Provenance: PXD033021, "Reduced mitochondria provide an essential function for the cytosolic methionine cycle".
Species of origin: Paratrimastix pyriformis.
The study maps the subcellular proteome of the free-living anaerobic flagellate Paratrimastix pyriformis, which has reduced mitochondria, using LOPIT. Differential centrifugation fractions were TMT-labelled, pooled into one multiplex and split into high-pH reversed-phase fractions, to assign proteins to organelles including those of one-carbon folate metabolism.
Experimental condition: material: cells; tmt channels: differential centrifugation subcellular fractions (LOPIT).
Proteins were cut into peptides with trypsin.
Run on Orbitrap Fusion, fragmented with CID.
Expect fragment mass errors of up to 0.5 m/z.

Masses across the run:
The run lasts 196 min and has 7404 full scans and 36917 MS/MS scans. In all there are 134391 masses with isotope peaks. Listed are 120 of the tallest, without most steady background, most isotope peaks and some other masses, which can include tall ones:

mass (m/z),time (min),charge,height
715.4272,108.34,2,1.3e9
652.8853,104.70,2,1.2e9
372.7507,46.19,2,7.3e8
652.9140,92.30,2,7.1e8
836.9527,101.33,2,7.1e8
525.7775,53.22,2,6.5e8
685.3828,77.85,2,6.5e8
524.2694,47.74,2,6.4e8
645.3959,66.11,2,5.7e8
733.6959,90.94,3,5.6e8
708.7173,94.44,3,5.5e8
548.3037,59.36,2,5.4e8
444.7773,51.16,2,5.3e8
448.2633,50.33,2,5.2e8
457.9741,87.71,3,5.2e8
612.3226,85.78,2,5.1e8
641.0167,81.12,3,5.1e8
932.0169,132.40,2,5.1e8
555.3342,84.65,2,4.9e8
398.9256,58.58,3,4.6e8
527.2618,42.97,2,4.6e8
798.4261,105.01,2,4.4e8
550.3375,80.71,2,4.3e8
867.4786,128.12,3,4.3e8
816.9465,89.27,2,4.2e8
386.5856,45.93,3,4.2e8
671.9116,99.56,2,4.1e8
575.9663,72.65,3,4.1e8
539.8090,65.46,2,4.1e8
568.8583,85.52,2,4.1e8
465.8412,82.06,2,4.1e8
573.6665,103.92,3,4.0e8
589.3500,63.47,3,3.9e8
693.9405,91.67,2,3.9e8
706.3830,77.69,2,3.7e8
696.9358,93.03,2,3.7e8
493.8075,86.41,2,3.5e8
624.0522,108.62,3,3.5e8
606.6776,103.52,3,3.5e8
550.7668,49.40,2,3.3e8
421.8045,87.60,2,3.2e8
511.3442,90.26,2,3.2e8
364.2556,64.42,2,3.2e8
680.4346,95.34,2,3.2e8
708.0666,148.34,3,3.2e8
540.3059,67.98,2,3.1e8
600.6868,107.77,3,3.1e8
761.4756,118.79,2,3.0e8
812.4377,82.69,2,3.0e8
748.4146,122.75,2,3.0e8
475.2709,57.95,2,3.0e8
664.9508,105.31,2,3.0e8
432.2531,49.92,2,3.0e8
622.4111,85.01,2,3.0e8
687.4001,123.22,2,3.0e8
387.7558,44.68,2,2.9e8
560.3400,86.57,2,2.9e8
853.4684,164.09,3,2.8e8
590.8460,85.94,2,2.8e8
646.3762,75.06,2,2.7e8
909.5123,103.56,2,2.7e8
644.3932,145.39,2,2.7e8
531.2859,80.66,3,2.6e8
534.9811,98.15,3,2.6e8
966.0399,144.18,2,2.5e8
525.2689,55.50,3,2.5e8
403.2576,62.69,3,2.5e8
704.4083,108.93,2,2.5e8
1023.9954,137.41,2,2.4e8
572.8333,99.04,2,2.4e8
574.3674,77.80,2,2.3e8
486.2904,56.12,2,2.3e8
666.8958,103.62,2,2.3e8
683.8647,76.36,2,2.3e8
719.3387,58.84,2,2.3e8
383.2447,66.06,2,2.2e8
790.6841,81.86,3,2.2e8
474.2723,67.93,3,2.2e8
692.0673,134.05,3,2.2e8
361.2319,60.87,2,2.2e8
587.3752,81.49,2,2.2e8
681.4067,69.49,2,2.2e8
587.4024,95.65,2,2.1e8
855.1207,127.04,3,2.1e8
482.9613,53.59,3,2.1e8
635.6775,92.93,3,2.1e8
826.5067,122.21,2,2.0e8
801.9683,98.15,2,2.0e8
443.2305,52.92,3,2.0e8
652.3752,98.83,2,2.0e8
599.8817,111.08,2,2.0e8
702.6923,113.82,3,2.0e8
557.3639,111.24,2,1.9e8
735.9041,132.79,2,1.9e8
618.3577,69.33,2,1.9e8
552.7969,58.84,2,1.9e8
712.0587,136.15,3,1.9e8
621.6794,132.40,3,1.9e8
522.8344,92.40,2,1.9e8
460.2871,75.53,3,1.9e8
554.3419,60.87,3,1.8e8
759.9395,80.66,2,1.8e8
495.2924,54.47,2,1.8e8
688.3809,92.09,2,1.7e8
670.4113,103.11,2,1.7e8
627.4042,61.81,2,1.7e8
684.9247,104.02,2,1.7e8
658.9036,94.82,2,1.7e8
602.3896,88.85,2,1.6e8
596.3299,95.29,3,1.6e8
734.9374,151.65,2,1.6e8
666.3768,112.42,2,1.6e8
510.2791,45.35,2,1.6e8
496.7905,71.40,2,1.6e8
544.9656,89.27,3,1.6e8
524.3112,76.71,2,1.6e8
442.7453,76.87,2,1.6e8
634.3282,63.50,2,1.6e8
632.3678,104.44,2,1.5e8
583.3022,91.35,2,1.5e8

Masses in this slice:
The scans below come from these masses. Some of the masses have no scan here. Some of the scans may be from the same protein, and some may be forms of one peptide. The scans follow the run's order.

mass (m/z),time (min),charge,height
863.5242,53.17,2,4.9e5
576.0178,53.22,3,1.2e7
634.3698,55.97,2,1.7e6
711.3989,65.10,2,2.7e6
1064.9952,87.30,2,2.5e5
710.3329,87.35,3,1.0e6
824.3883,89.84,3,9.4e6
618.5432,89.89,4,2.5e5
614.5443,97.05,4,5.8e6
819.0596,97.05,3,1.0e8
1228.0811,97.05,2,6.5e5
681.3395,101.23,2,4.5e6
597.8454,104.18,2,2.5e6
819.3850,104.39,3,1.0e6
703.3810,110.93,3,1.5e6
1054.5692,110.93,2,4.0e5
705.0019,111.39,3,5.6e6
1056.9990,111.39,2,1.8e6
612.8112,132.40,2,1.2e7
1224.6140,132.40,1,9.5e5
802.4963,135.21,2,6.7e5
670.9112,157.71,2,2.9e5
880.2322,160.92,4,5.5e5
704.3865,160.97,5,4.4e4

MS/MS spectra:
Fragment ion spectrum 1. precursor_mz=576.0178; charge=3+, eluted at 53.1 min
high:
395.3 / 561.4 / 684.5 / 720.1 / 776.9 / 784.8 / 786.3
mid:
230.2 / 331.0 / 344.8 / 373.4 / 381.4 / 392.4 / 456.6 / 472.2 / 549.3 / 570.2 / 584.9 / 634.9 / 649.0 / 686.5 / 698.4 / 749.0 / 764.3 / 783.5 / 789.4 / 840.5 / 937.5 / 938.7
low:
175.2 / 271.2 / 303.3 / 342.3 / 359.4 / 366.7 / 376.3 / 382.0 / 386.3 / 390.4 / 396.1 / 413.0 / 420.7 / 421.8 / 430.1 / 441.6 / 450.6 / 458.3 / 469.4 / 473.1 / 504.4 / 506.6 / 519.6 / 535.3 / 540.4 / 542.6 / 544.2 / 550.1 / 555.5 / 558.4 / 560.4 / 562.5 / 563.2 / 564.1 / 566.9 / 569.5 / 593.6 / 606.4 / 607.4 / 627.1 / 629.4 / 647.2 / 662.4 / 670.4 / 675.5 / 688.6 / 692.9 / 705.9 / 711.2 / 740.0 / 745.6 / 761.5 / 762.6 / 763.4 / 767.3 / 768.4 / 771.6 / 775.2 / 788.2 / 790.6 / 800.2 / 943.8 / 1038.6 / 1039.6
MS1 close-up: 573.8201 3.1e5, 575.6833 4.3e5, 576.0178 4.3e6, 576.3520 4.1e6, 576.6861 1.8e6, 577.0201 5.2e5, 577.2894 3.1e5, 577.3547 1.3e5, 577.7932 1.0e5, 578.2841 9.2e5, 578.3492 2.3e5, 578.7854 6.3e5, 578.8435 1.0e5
Peak identities: {"y1": 175.2, "y3": 359.4, "y8^2+": 392.4, "b3^2+": 395.3, "y10^2+": 469.4, "b5^2+": 472.2, "b7^2+": 549.3, "y5": 558.4, "p-H2O^3+": 570.2, "b8^2+": 584.9, "y6": 629.4, "b9^2+": 649.0, "b2-H2O": 670.4, "b10^2+": 684.5, "y7": 686.5, "b2": 688.6, "y12^2+": 698.4, "b11^2+": 720.1, "a3": 761.5, "b12^2+": 776.9, "y8": 783.5, "b3": 789.4, "b3 isotope": 790.6, "y9": 840.5, "y10": 937.5, "y10 isotope": 938.7, "y11": 1038.6, "y11 isotope": 1039.6}
Likeliest peptide: [TMT6plex]-TK[TMT6plex]TPGPGAQAALR
Estimated confidence: very high, 99%
From: Small subunit ribosomal protein S14e (PAPYR_1246, A0ABQ9YMN4)

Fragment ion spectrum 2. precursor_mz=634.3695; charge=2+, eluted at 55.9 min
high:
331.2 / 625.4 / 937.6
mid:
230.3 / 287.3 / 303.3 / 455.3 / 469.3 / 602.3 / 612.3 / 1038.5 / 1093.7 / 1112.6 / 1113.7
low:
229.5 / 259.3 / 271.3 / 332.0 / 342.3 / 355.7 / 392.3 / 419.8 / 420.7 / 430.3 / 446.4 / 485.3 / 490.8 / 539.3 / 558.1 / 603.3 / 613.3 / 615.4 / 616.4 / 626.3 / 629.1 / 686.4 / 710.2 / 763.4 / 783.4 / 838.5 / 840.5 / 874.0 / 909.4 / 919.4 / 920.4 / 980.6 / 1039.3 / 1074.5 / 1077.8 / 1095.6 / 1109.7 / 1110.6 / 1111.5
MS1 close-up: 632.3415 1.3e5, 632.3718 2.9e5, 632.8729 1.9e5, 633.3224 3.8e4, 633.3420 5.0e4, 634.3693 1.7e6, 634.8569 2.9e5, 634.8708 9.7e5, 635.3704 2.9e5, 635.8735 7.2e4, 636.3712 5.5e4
Relative to scan 1, the neutral mass is about 458.31 Da lighter. The peaks in common include that scan's y8, y8^2+, y9, y10 and y10^2+. Moved by the same mass: scan 1's b3 to 331.2 (b1 here).
Peak identities: {"a1": 303.3, "b1": 331.2, "y8^2+": 392.3, "y4": 430.3, "y10^2+": 469.3, "b3": 485.3, "y6-NH3": 612.3, "y6-NH3 isotope": 613.3, "p-H2O^2+": 625.4, "y8": 783.4, "b7": 838.5, "y9": 840.5, "b8": 909.4, "y10": 937.6, "b9": 980.6, "b10": 1093.7}
Likeliest peptide: [TMT6plex]-TPGPGAQAALR
Estimated confidence: very high, 99%
From: Small subunit ribosomal protein S14e (PAPYR_1246, A0ABQ9YMN4)

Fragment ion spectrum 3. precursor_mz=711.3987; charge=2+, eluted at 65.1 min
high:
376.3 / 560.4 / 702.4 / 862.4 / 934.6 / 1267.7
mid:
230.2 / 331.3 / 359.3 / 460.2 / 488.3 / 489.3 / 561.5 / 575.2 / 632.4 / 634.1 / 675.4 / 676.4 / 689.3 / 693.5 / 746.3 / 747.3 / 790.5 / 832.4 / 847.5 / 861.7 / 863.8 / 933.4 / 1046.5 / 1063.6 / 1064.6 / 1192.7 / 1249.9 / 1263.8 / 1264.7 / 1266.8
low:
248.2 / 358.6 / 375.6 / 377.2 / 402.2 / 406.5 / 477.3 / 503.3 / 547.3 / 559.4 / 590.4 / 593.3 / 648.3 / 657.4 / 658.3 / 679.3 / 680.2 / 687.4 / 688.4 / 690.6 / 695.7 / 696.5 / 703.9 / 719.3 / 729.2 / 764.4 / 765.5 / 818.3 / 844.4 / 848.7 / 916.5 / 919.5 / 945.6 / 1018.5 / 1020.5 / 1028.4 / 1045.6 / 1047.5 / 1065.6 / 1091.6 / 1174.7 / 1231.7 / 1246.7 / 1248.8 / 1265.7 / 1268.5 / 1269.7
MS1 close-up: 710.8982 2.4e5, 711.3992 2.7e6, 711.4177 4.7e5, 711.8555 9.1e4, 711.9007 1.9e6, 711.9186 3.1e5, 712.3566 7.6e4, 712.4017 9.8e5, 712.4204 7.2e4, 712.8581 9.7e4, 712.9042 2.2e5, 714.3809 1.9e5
Peak identities: {"a1": 331.3, "b1": 359.3, "y1": 376.3, "y1 isotope": 377.2, "a2": 460.2, "b2": 488.3, "y3": 560.4, "y3 isotope": 561.5, "b3": 575.2, "a4": 648.3, "y4": 675.4, "p-H2O^2+": 702.4, "a5": 719.3, "y6": 847.5, "b6": 862.4, "b7": 933.4, "y7": 934.6, "y8-H2O": 1045.6, "b8": 1046.5, "b8 isotope": 1047.5, "y8": 1063.6, "y8 isotope": 1064.6}
Likeliest peptide: [TMT6plex]-EESTAN[Deamidated]ALK[TMT6plex]
Estimated confidence: very high, 99%
From: Small subunit ribosomal protein S14e (PAPYR_1246, A0ABQ9YMN4)

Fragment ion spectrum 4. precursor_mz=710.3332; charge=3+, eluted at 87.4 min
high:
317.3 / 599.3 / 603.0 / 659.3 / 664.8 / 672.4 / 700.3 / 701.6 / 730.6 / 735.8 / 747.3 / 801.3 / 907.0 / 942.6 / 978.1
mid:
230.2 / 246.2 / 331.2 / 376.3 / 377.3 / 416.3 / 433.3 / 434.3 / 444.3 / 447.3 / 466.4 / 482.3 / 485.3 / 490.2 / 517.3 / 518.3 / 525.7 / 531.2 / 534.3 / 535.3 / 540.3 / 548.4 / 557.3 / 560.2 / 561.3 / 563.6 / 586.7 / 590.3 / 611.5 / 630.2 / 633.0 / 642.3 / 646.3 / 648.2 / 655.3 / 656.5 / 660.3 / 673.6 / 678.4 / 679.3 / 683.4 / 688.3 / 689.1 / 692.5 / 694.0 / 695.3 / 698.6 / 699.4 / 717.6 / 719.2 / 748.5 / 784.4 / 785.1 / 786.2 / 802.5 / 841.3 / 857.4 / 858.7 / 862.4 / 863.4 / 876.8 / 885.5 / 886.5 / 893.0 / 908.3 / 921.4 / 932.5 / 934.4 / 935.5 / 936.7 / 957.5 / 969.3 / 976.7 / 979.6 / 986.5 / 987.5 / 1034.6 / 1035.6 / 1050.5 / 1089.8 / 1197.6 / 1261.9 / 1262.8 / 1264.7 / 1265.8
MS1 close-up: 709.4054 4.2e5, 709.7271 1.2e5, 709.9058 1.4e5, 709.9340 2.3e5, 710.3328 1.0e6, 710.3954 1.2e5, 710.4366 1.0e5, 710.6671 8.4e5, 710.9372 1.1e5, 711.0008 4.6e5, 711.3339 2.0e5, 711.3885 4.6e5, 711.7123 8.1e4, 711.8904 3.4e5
Peak identities: {"y2": 246.2, "y3": 317.3, "y4": 416.3, "y5": 531.2, "y10^2+": 540.3, "b3": 561.3, "b9^2+": 599.3, "y12^2+": 611.5, "b4-H2O": 630.2, "b4": 648.2, "y6": 659.3, "y6 isotope": 660.3, "b10^2+": 664.8, "b11^2+": 700.3, "y7": 730.6, "b12^2+": 735.8, "y8-NH3": 784.4, "y15^2+": 785.1, "y8": 801.3, "y8 isotope": 802.5, "b14^2+": 857.4, "y17^2+": 893.0, "b15^2+": 907.0, "b6": 908.3, "y9": 932.5, "b16^2+": 942.6, "b17^2+": 978.1, "b7": 979.6, "b8": 1050.5, "b9": 1197.6}
Likeliest peptide: [TMT6plex]-DESSPYAAM[Oxidation]MAAQDVAAR
Estimated confidence: very high, 99%
From: Small subunit ribosomal protein S14e (PAPYR_1246, A0ABQ9YMN4)

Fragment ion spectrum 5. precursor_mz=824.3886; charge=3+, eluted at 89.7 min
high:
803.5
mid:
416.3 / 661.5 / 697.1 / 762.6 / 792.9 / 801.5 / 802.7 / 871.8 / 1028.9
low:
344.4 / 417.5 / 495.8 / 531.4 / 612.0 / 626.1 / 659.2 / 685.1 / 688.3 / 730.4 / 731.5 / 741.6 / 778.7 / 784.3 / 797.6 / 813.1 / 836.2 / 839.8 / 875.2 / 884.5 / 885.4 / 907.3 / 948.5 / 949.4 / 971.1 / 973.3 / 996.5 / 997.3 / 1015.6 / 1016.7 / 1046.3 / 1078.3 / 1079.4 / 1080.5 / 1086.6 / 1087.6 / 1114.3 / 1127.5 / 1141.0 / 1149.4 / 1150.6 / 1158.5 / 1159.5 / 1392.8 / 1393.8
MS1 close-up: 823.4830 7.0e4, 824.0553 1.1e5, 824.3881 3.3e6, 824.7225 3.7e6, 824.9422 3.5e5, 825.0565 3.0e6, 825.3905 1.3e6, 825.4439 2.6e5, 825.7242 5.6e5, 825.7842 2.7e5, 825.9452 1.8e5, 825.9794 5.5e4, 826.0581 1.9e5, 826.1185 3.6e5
Against scan 4, this peptide measures about 342.17 Da heavier. Recurring here: that scan's y7 and y8. Shifted by that mass, divided by the ion's charge: that scan's b10^2+ to 836.2 (b13^2+ here), b12^2+ to 907.3 (b15^2+ here).
Peak identities: {"b4^2+": 344.4, "b9^2+": 626.1, "b10^2+": 661.5, "b11^2+": 697.1, "y7": 730.4, "y7 isotope": 731.5, "b12^2+": 762.6, "y8": 801.5, "b13^2+": 836.2, "b15^2+": 907.3, "y9": 948.5, "y9 isotope": 949.4, "y19^2+ or b17^2+": 1028.9}
Likeliest peptide: [TMT6plex]-ADRDESSPYAAMM[Oxidation]AAQDVAAR
Estimated confidence: high, 95%
From: Small subunit ribosomal protein S14e (PAPYR_1246, A0ABQ9YMN4)

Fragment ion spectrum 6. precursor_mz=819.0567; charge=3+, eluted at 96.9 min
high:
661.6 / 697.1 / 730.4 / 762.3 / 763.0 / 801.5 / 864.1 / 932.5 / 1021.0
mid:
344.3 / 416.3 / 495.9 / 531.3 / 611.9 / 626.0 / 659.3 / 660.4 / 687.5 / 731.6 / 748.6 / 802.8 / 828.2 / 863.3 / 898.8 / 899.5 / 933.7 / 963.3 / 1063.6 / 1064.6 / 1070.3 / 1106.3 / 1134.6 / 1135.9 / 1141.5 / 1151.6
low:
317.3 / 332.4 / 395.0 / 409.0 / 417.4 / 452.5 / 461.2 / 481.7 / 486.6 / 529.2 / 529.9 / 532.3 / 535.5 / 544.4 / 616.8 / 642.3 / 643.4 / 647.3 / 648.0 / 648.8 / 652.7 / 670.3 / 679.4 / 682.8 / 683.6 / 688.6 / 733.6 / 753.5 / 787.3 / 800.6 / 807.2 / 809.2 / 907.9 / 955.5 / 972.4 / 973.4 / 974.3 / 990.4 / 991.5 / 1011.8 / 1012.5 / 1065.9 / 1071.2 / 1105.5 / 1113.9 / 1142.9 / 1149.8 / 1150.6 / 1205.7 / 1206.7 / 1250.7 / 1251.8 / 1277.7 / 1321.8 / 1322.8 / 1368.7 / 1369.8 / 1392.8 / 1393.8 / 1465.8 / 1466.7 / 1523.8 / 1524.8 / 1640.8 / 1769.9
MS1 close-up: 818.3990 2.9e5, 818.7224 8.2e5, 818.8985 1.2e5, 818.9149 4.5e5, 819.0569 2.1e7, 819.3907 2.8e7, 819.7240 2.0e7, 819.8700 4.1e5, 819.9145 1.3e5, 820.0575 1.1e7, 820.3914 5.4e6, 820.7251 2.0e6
Relative to scan 5, this peptide measures about 16.00 Da lighter. Shared peaks include scan 5's b4^2+, b9^2+, b10^2+, b11^2+, b12^2+, y7 and y8. Shifted by that mass, divided by the ion's charge: scan 5's b13^2+ to 828.2, y9 to 932.5.
Peak identities: {"y3": 317.3, "b4^2+": 344.3, "b5^2+": 409.0, "y4 or b2": 416.3, "b7^2+": 495.9, "y5": 531.3, "b9^2+": 626.0, "y6-NH3": 642.3, "y6": 659.3, "y6 isotope": 660.4, "b10^2+": 661.6, "b4": 687.5, "b11^2+": 697.1, "y7": 730.4, "y7 isotope": 731.6, "y14^2+": 733.6, "b12-H2O^2+": 753.5, "b12^2+": 762.3, "y8": 801.5, "b13^2+": 828.2, "b14^2+": 863.3, "y9": 932.5, "y9 isotope": 933.7, "b16^2+": 963.3, "b7": 990.4, "b7 isotope": 991.5, "y10": 1063.6, "y10 isotope": 1064.6, "b18^2+": 1070.3, "y11": 1134.6, "y12": 1205.7, "y12 isotope": 1206.7, "b10": 1321.8, "b10 isotope": 1322.8, "y13": 1368.7, "y13 isotope": 1369.8, "b11": 1392.8, "b11 isotope": 1393.8}
Likeliest peptide: [TMT6plex]-ADRDESSPYAAMMAAQDVAAR
Estimated confidence: very high, 99%
From: Small subunit ribosomal protein S14e (PAPYR_1246, A0ABQ9YMN4)

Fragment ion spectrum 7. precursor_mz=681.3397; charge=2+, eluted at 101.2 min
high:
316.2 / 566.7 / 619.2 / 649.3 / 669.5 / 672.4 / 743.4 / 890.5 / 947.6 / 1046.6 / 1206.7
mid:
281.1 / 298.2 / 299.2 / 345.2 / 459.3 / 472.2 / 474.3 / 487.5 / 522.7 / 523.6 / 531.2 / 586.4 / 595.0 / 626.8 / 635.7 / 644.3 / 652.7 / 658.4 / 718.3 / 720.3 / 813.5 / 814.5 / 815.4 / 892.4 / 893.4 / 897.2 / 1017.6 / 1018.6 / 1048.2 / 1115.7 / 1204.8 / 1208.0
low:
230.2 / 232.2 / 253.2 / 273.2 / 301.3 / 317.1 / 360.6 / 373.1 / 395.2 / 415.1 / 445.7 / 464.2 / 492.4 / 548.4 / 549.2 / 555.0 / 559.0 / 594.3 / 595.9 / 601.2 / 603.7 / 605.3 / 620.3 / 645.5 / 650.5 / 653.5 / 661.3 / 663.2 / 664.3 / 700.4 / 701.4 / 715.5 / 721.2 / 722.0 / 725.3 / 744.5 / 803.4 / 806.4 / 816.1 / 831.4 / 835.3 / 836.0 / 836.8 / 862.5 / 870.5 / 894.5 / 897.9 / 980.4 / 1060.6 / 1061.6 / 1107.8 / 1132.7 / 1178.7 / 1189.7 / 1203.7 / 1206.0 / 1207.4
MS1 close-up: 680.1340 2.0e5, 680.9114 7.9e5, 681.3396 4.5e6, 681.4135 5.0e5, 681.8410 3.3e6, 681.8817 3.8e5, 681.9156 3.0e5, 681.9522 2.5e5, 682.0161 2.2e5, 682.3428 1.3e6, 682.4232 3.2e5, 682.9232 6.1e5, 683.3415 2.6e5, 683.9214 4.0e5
Peak identities: {"y2-H2O": 298.2, "y2": 316.2, "b1": 345.2, "y3": 415.1, "y4": 472.2, "b3": 531.2, "y5": 619.2, "y5 isotope": 620.3, "b4": 644.3, "b4 isotope": 645.5, "p-H2O^2+": 672.4, "a5": 715.5, "y6": 718.3, "b5": 743.4, "b5 isotope": 744.5, "y7": 831.4, "a6": 862.5, "b6": 890.5, "b7": 947.6, "y9": 1017.6, "y9 isotope": 1018.6, "b8": 1046.6, "b9": 1206.7}
Likeliest peptide: [TMT6plex]-DGELVFGVC[Carbamidomethyl]H
Estimated confidence: very high, 99%
From: Small subunit ribosomal protein S14e (PAPYR_1246, A0ABQ9YMN4)

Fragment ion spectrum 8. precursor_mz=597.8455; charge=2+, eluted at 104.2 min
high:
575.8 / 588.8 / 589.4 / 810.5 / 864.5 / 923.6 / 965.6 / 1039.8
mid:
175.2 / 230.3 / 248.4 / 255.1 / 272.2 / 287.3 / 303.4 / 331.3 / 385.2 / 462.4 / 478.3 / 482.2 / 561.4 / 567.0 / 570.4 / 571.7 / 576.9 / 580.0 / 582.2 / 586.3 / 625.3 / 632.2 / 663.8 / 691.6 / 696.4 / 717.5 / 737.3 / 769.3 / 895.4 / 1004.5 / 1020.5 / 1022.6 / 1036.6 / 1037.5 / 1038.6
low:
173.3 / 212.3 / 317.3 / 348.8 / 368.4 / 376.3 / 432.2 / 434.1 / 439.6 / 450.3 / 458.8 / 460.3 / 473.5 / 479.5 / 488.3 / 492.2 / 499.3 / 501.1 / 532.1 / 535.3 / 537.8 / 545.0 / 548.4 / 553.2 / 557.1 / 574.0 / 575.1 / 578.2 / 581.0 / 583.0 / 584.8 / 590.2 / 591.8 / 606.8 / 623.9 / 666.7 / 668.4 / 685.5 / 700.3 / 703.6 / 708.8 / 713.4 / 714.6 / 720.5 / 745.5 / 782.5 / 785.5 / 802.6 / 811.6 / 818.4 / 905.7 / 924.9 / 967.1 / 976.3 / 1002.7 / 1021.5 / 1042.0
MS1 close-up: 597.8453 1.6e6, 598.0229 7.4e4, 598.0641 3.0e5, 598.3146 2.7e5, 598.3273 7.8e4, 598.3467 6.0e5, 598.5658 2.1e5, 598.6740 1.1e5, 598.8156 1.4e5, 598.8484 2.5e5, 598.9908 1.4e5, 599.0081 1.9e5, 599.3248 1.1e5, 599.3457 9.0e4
Peak identities: {"y1": 175.2, "y2-NH3": 255.1, "y2": 272.2, "a1": 303.4, "b1": 331.3, "y3": 385.2, "a2": 450.3, "b2-H2O": 460.3, "b2": 478.3, "y4": 499.3, "y5": 570.4, "p-H2O^2+": 588.8, "b3": 625.3, "a4": 668.4, "b4": 696.4, "y6": 717.5, "b5": 810.5, "b5 isotope": 811.6, "y7": 864.5, "b6": 923.6, "b7": 1020.5, "b7 isotope": 1021.5}
Likeliest peptide: [TMT6plex]-TFFANLPR
Estimated confidence: very high, 99%
From: 26S proteasome non-ATPase regulatory subunit 11 (PAPYR_1388, A0ABQ8UUI3)

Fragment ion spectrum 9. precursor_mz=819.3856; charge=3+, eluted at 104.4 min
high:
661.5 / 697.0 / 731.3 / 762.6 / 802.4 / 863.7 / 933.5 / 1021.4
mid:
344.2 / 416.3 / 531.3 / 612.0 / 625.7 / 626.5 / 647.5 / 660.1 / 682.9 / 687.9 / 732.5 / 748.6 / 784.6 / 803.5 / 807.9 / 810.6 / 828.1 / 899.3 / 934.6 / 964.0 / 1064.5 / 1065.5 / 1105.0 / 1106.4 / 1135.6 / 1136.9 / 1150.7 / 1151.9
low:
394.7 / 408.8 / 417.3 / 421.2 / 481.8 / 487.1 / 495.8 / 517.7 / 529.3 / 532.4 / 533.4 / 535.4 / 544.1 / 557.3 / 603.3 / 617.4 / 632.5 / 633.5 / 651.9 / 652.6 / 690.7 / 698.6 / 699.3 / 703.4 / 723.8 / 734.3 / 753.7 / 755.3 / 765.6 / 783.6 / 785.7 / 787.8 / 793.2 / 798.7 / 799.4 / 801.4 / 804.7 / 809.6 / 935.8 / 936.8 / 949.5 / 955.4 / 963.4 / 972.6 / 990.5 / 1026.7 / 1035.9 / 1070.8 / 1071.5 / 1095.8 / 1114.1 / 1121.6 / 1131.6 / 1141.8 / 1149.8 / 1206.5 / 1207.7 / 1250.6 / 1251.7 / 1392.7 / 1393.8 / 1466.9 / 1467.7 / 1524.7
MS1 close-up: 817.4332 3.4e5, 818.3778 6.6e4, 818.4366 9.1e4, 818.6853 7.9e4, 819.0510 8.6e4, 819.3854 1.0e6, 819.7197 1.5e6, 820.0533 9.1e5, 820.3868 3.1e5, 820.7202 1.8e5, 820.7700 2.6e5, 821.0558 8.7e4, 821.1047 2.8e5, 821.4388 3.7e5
Against scan 6, this peptide measures about 0.99 Da heavier. The peaks in common include scan 6's b10^2+, b11, b11^2+, b12^2+, b13^2+, b14^2+, b16^2+ and y5.
Peak identities: {"b4^2+": 344.2, "b5^2+": 408.8, "y4 or b2": 416.3, "b7^2+": 495.8, "y5": 531.3, "y5 isotope": 532.4, "b9^2+": 625.7, "b10^2+": 661.5, "b11-H2O^2+": 687.9, "b11^2+": 697.0, "y7": 731.3, "y7 isotope": 732.5, "b12^2+": 762.6, "b5-NH3": 799.4, "y8": 802.4, "y8 isotope": 803.5, "b13^2+": 828.1, "b14^2+": 863.7, "b15^2+": 899.3, "y9": 933.5, "y9 isotope": 934.6, "b16^2+": 963.4, "b7": 990.5, "b17^2+ or y19^2+": 1021.4, "y10": 1064.5, "y10 isotope": 1065.5, "y11": 1135.6, "y12": 1206.5, "y12 isotope": 1207.7, "b9": 1250.6, "b11": 1392.7, "b11 isotope": 1393.8}
Likeliest peptide: [TMT6plex]-ADRDESSPYAAMMAAQ[Deamidated]DVAAR
Estimated confidence: high, 95%
From: Small subunit ribosomal protein S14e (PAPYR_1246, A0ABQ9YMN4)

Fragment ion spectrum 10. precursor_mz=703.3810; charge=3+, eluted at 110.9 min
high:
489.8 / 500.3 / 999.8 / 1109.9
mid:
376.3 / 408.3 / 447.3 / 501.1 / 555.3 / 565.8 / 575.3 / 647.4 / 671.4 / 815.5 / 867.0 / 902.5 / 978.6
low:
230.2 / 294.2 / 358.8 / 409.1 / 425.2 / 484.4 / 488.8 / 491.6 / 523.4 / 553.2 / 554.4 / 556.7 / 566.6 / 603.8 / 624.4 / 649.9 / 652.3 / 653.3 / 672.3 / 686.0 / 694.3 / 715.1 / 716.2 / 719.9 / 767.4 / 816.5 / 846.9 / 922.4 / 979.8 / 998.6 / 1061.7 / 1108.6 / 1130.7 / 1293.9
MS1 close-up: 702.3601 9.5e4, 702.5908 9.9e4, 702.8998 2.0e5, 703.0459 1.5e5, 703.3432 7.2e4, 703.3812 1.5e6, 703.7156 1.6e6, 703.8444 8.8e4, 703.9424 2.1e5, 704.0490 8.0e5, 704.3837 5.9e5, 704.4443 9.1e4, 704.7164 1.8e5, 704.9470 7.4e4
Peak identities: {"b5^2+": 358.8, "y1": 376.3, "b6^2+": 408.3, "y2": 447.3, "b7^2+": 489.8, "y7^2+": 500.3, "b8^2+": 555.3, "y8^2+": 565.8, "y3": 575.3, "b9^2+": 603.8, "y9^2+": 647.4, "b10^2+": 652.3, "b12^2+": 767.4, "b6": 815.5, "b6 isotope": 816.5, "b14^2+": 867.0, "y6": 902.5, "b7": 978.6, "y7": 999.8, "y8": 1130.7}
Likeliest peptide: [TMT6plex]-TEANAVYMPPVMQAK[TMT6plex]
Estimated confidence: very high, 99%
From: 26S proteasome non-ATPase regulatory subunit 11 (PAPYR_1388, A0ABQ8UUI3)

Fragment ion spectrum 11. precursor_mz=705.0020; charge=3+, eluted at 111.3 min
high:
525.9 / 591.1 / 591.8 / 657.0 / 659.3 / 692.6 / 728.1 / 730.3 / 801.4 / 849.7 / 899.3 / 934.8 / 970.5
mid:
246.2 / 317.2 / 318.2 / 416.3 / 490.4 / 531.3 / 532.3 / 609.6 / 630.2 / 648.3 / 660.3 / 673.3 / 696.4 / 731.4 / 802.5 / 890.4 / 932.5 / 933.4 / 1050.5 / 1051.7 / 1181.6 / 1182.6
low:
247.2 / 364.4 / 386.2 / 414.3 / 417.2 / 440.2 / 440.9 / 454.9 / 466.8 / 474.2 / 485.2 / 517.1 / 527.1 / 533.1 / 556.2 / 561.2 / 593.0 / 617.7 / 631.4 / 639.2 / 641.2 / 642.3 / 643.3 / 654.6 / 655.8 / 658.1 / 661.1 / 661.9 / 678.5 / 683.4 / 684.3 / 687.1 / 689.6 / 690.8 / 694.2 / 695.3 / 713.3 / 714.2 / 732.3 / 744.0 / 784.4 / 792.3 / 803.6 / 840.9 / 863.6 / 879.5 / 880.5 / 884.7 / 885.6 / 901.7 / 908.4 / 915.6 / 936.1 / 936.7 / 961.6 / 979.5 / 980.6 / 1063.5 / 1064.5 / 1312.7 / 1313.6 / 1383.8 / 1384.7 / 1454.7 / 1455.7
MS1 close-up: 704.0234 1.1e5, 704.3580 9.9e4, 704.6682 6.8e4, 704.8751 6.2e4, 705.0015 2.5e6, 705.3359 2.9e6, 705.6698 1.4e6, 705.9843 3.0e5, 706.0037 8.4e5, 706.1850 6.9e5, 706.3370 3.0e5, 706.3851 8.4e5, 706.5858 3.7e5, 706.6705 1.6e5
Relative to scan 4, this peptide measures about 15.99 Da lighter. Recurring here: that scan's y2, y3, y4, y5, y6, y7, y8 and y9. Moved by the same mass, divided by the ion's charge: that scan's b9 to 1181.6, b9^2+ to 591.1, b10^2+ to 657.0, b11^2+ to 692.6, b12^2+ to 728.1.
Peak identities: {"y2": 246.2, "y3": 317.2, "y4": 416.3, "y4 isotope": 417.2, "y9^2+": 466.8, "b2": 474.2, "b7^2+": 490.4, "b8^2+": 525.9, "y5": 531.3, "b9^2+": 591.1, "b4-H2O": 630.2, "b4-H2O isotope": 631.4, "y6-H2O": 641.2, "y6-NH3": 642.3, "b4": 648.3, "b10^2+": 657.0, "y6": 659.3, "y6 isotope": 660.3, "b11-H2O^2+": 683.4, "b11^2+": 692.6, "b12^2+": 728.1, "y7": 730.3, "y7 isotope": 731.4, "y8-NH3": 784.4, "y8": 801.4, "y8 isotope": 802.5, "b14^2+": 849.7, "b15^2+": 899.3, "b6": 908.4, "y9": 932.5, "y9 isotope": 933.4, "b16^2+": 934.8, "b7": 979.5, "b7 isotope": 980.6, "b8": 1050.5, "b8 isotope": 1051.7, "y10": 1063.5, "y10 isotope": 1064.5, "b9": 1181.6, "b10": 1312.7, "b10 isotope": 1313.6, "b11": 1383.8, "b12": 1454.7}
Likeliest peptide: [TMT6plex]-DESSPYAAMMAAQDVAAR
Estimated confidence: very high, 99%
From: Small subunit ribosomal protein S14e (PAPYR_1246, A0ABQ9YMN4)

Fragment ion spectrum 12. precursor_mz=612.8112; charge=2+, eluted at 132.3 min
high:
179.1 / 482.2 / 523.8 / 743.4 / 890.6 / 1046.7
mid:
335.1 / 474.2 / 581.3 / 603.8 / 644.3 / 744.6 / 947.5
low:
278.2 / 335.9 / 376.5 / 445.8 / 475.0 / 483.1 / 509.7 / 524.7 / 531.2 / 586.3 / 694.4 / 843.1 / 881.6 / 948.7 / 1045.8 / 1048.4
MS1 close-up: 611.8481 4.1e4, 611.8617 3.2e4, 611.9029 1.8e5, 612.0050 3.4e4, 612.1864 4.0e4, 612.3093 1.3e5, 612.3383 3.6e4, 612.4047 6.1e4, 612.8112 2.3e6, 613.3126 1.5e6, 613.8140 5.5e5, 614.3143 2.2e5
Against scan 7, the neutral mass is about 137.06 Da lighter. The peaks in common include that scan's b3, b4, b5, b6, b7 and b8. Moved by the same mass: that scan's y2 to 179.1 (y1 here), y3 to 278.2 (y2 here), y4 to 335.1 (y3 here), y5 to 482.2 (y4 here), y6 to 581.3 (y5 here).
Peak identities: {"y1": 179.1, "y2": 278.2, "y3": 335.1, "y4": 482.2, "y4 isotope": 483.1, "b3": 531.2, "y5": 581.3, "p-H2O^2+": 603.8, "b4": 644.3, "b5": 743.4, "b6": 890.6, "b7": 947.5, "b8": 1046.7}
Likeliest peptide: [TMT6plex]-DGELVFGVC[Carbamidomethyl]
Estimated confidence: very high, 99%
From: Small subunit ribosomal protein S14e (PAPYR_1246, A0ABQ9YMN4)

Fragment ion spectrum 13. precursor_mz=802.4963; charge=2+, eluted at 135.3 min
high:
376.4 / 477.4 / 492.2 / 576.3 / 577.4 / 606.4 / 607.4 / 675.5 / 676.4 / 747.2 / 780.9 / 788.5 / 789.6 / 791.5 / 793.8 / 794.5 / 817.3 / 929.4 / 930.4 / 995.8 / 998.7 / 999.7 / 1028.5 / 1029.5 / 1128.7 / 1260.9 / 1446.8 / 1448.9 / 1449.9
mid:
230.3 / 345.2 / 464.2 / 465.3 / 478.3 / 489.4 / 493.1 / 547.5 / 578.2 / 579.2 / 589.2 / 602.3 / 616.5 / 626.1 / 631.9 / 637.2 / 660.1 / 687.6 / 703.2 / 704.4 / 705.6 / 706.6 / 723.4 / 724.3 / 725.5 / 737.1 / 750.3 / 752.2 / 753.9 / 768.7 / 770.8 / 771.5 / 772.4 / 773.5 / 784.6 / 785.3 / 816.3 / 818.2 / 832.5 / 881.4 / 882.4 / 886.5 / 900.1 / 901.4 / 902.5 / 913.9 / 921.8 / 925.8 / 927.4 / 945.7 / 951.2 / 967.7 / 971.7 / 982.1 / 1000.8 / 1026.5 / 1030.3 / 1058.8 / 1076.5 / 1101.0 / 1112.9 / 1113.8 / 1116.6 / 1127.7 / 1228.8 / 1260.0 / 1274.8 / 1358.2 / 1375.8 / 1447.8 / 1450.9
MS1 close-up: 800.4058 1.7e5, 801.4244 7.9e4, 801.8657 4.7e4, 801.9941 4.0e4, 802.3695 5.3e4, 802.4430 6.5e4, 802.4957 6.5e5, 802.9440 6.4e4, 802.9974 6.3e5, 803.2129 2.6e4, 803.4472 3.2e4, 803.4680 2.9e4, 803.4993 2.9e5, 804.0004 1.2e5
Peak identities: {"b1": 345.2, "y1": 376.4, "a2": 464.2, "y2": 477.4, "y2 isotope": 478.3, "b2": 492.2, "y3": 576.3, "y3 isotope": 577.4, "b3-NH3": 589.2, "b3": 606.4, "y4": 675.5, "y4 isotope": 676.4, "b4": 703.2, "y5": 788.5, "p-H2O^2+": 793.8, "p-NH3^2+": 794.5, "b5": 816.3, "b6": 929.4, "y7": 998.7, "b7": 1028.5, "y8": 1112.9, "b8": 1127.7, "b9": 1228.8, "y9": 1260.0}
Likeliest peptide: [TMT6plex]-DFNPLLVVTK[TMT6plex]
Estimated confidence: very high, 99%
From: G domain-containing protein (PAPYR_7809, A0ABQ8UC82)

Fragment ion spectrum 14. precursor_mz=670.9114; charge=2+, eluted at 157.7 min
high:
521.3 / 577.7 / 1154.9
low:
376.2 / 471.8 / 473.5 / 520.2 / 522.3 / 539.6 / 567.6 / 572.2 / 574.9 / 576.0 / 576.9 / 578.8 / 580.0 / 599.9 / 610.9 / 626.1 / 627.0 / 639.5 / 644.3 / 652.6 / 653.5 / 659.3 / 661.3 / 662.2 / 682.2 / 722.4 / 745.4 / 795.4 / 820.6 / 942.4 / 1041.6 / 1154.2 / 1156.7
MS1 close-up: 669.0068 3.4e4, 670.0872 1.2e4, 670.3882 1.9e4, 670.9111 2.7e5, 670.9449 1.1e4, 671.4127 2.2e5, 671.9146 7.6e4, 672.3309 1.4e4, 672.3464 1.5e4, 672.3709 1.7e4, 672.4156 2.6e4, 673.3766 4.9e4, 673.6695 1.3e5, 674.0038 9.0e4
Peak identities: {"y6": 659.3, "b6": 795.4, "b8": 1041.6, "b9": 1154.9}
Likeliest peptide: [TMT6plex]-APNAVIFVIPA
Estimated confidence: high, 95%
From: G domain-containing protein (PAPYR_7809, A0ABQ8UC82)

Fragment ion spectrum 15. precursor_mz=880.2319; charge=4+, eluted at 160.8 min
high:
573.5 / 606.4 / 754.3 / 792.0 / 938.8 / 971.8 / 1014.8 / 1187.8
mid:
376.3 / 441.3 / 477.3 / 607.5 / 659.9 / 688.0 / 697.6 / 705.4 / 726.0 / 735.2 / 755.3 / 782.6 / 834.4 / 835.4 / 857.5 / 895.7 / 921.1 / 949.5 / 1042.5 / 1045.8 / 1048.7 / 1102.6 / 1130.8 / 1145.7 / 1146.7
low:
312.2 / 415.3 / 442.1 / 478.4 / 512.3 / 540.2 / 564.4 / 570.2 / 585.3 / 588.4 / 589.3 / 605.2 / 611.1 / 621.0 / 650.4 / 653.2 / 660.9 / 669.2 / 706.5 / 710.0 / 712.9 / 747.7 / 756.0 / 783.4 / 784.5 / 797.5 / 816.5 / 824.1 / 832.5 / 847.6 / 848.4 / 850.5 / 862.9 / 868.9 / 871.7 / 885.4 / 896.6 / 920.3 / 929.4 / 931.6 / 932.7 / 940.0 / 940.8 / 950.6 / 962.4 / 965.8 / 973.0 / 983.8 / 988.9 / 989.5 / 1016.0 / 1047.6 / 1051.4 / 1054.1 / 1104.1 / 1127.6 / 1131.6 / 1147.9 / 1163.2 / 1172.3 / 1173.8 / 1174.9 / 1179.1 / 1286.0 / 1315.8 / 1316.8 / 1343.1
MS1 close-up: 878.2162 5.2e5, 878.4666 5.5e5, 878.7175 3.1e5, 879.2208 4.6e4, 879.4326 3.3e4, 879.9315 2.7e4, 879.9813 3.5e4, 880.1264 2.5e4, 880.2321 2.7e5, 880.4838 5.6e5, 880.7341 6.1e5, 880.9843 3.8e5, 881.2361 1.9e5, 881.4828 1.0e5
Peak identities: {"y1": 376.3, "y2": 477.3, "y2 isotope": 478.4, "y8^2+": 573.5, "b3": 585.3, "y3": 606.4, "y3 isotope": 607.5, "b15^3+": 659.9, "b16^3+": 697.6, "y4": 705.4, "y4 isotope": 706.5, "b17^3+": 735.2, "b18^3+": 754.3, "b19^3+": 792.0, "y5": 834.4, "b21^3+": 857.5, "b22^3+": 895.7, "b23^3+": 938.8, "y6": 949.5, "y6 isotope": 950.6, "b24^3+": 971.8, "b25^3+": 1014.8, "y7": 1048.7, "b17^2+": 1102.6, "y8-H2O": 1127.6, "b18^2+": 1130.8, "y8": 1145.7, "y8 isotope": 1146.7, "y10": 1315.8, "y10 isotope": 1316.8}
Likeliest peptide: [TMT6plex]-IIEPFSC[Carbamidomethyl]VEIDHVAHLIGLPVDEVETK[TMT6plex]
Estimated confidence: very high, 99%
From: 26S proteasome non-ATPase regulatory subunit 11 (PAPYR_1388, A0ABQ8UUI3)

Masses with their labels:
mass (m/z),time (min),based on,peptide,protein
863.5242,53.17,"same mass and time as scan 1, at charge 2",[TMT6plex]-TK[TMT6plex]TPGPGAQAALR,Small subunit ribosomal protein S14e (A0ABQ9YMN4)
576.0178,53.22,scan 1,[TMT6plex]-TK[TMT6plex]TPGPGAQAALR,Small subunit ribosomal protein S14e (A0ABQ9YMN4)
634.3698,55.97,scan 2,[TMT6plex]-TPGPGAQAALR,Small subunit ribosomal protein S14e (A0ABQ9YMN4)
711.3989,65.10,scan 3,[TMT6plex]-EESTAN[Deamidated]ALK[TMT6plex],Small subunit ribosomal protein S14e (A0ABQ9YMN4)
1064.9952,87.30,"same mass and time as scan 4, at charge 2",[TMT6plex]-DESSPYAAM[Oxidation]MAAQDVAAR,Small subunit ribosomal protein S14e (A0ABQ9YMN4)
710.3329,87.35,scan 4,[TMT6plex]-DESSPYAAM[Oxidation]MAAQDVAAR,Small subunit ribosomal protein S14e (A0ABQ9YMN4)
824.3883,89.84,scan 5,[TMT6plex]-ADRDESSPYAAMM[Oxidation]AAQDVAAR,Small subunit ribosomal protein S14e (A0ABQ9YMN4)
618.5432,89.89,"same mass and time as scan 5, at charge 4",[TMT6plex]-ADRDESSPYAAMM[Oxidation]AAQDVAAR,Small subunit ribosomal protein S14e (A0ABQ9YMN4)
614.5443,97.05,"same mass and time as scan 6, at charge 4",[TMT6plex]-ADRDESSPYAAMMAAQDVAAR,Small subunit ribosomal protein S14e (A0ABQ9YMN4)
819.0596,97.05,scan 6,[TMT6plex]-ADRDESSPYAAMMAAQDVAAR,Small subunit ribosomal protein S14e (A0ABQ9YMN4)
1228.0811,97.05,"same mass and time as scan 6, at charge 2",[TMT6plex]-ADRDESSPYAAMMAAQDVAAR,Small subunit ribosomal protein S14e (A0ABQ9YMN4)
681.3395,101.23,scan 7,[TMT6plex]-DGELVFGVC[Carbamidomethyl]H,Small subunit ribosomal protein S14e (A0ABQ9YMN4)
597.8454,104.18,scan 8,[TMT6plex]-TFFANLPR,26S proteasome non-ATPase regulatory subunit 11 (A0ABQ8UUI3)
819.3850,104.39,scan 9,[TMT6plex]-ADRDESSPYAAMMAAQ[Deamidated]DVAAR,Small subunit ribosomal protein S14e (A0ABQ9YMN4)
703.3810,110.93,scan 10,[TMT6plex]-TEANAVYMPPVMQAK[TMT6plex],26S proteasome non-ATPase regulatory subunit 11 (A0ABQ8UUI3)
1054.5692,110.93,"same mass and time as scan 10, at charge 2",[TMT6plex]-TEANAVYMPPVMQAK[TMT6plex],26S proteasome non-ATPase regulatory subunit 11 (A0ABQ8UUI3)
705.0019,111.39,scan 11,[TMT6plex]-DESSPYAAMMAAQDVAAR,Small subunit ribosomal protein S14e (A0ABQ9YMN4)
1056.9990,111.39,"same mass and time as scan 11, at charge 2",[TMT6plex]-DESSPYAAMMAAQDVAAR,Small subunit ribosomal protein S14e (A0ABQ9YMN4)
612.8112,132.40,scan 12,[TMT6plex]-DGELVFGVC[Carbamidomethyl],Small subunit ribosomal protein S14e (A0ABQ9YMN4)
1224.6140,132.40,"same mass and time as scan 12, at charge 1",[TMT6plex]-DGELVFGVC[Carbamidomethyl],Small subunit ribosomal protein S14e (A0ABQ9YMN4)
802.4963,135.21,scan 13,[TMT6plex]-DFNPLLVVTK[TMT6plex],G domain-containing protein (A0ABQ8UC82)
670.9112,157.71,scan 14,[TMT6plex]-APNAVIFVIPA,G domain-containing protein (A0ABQ8UC82)
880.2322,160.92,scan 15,[TMT6plex]-IIEPFSC[Carbamidomethyl]VEIDHVAHLIGLPVDEVETK[TMT6plex],26S proteasome non-ATPase regulatory subunit 11 (A0ABQ8UUI3)
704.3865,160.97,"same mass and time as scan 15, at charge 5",[TMT6plex]-IIEPFSC[Carbamidomethyl]VEIDHVAHLIGLPVDEVETK[TMT6plex],26S proteasome non-ATPase regulatory subunit 11 (A0ABQ8UUI3)

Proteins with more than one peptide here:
- Scans 1, 2, 3, 4, 5, 6, 7, 9, 11 and 12: 7 peptides of Small subunit ribosomal protein S14e (PAPYR_1246, A0ABQ9YMN4). These scans cover residues 19-27, 32-41, 73-93 and 114-126 of its 160 residues.
- Scans 8, 10 and 15: 3 peptides of 26S proteasome non-ATPase regulatory subunit 11 (PAPYR_1388, A0ABQ8UUI3). These scans cover residues 40-47, 160-174 and 302-328 of its 386 residues.
- Scans 13 and 14: 2 peptides of G domain-containing protein (PAPYR_7809, A0ABQ8UC82). These scans cover residues 236-246 and 270-279 of its 528 residues.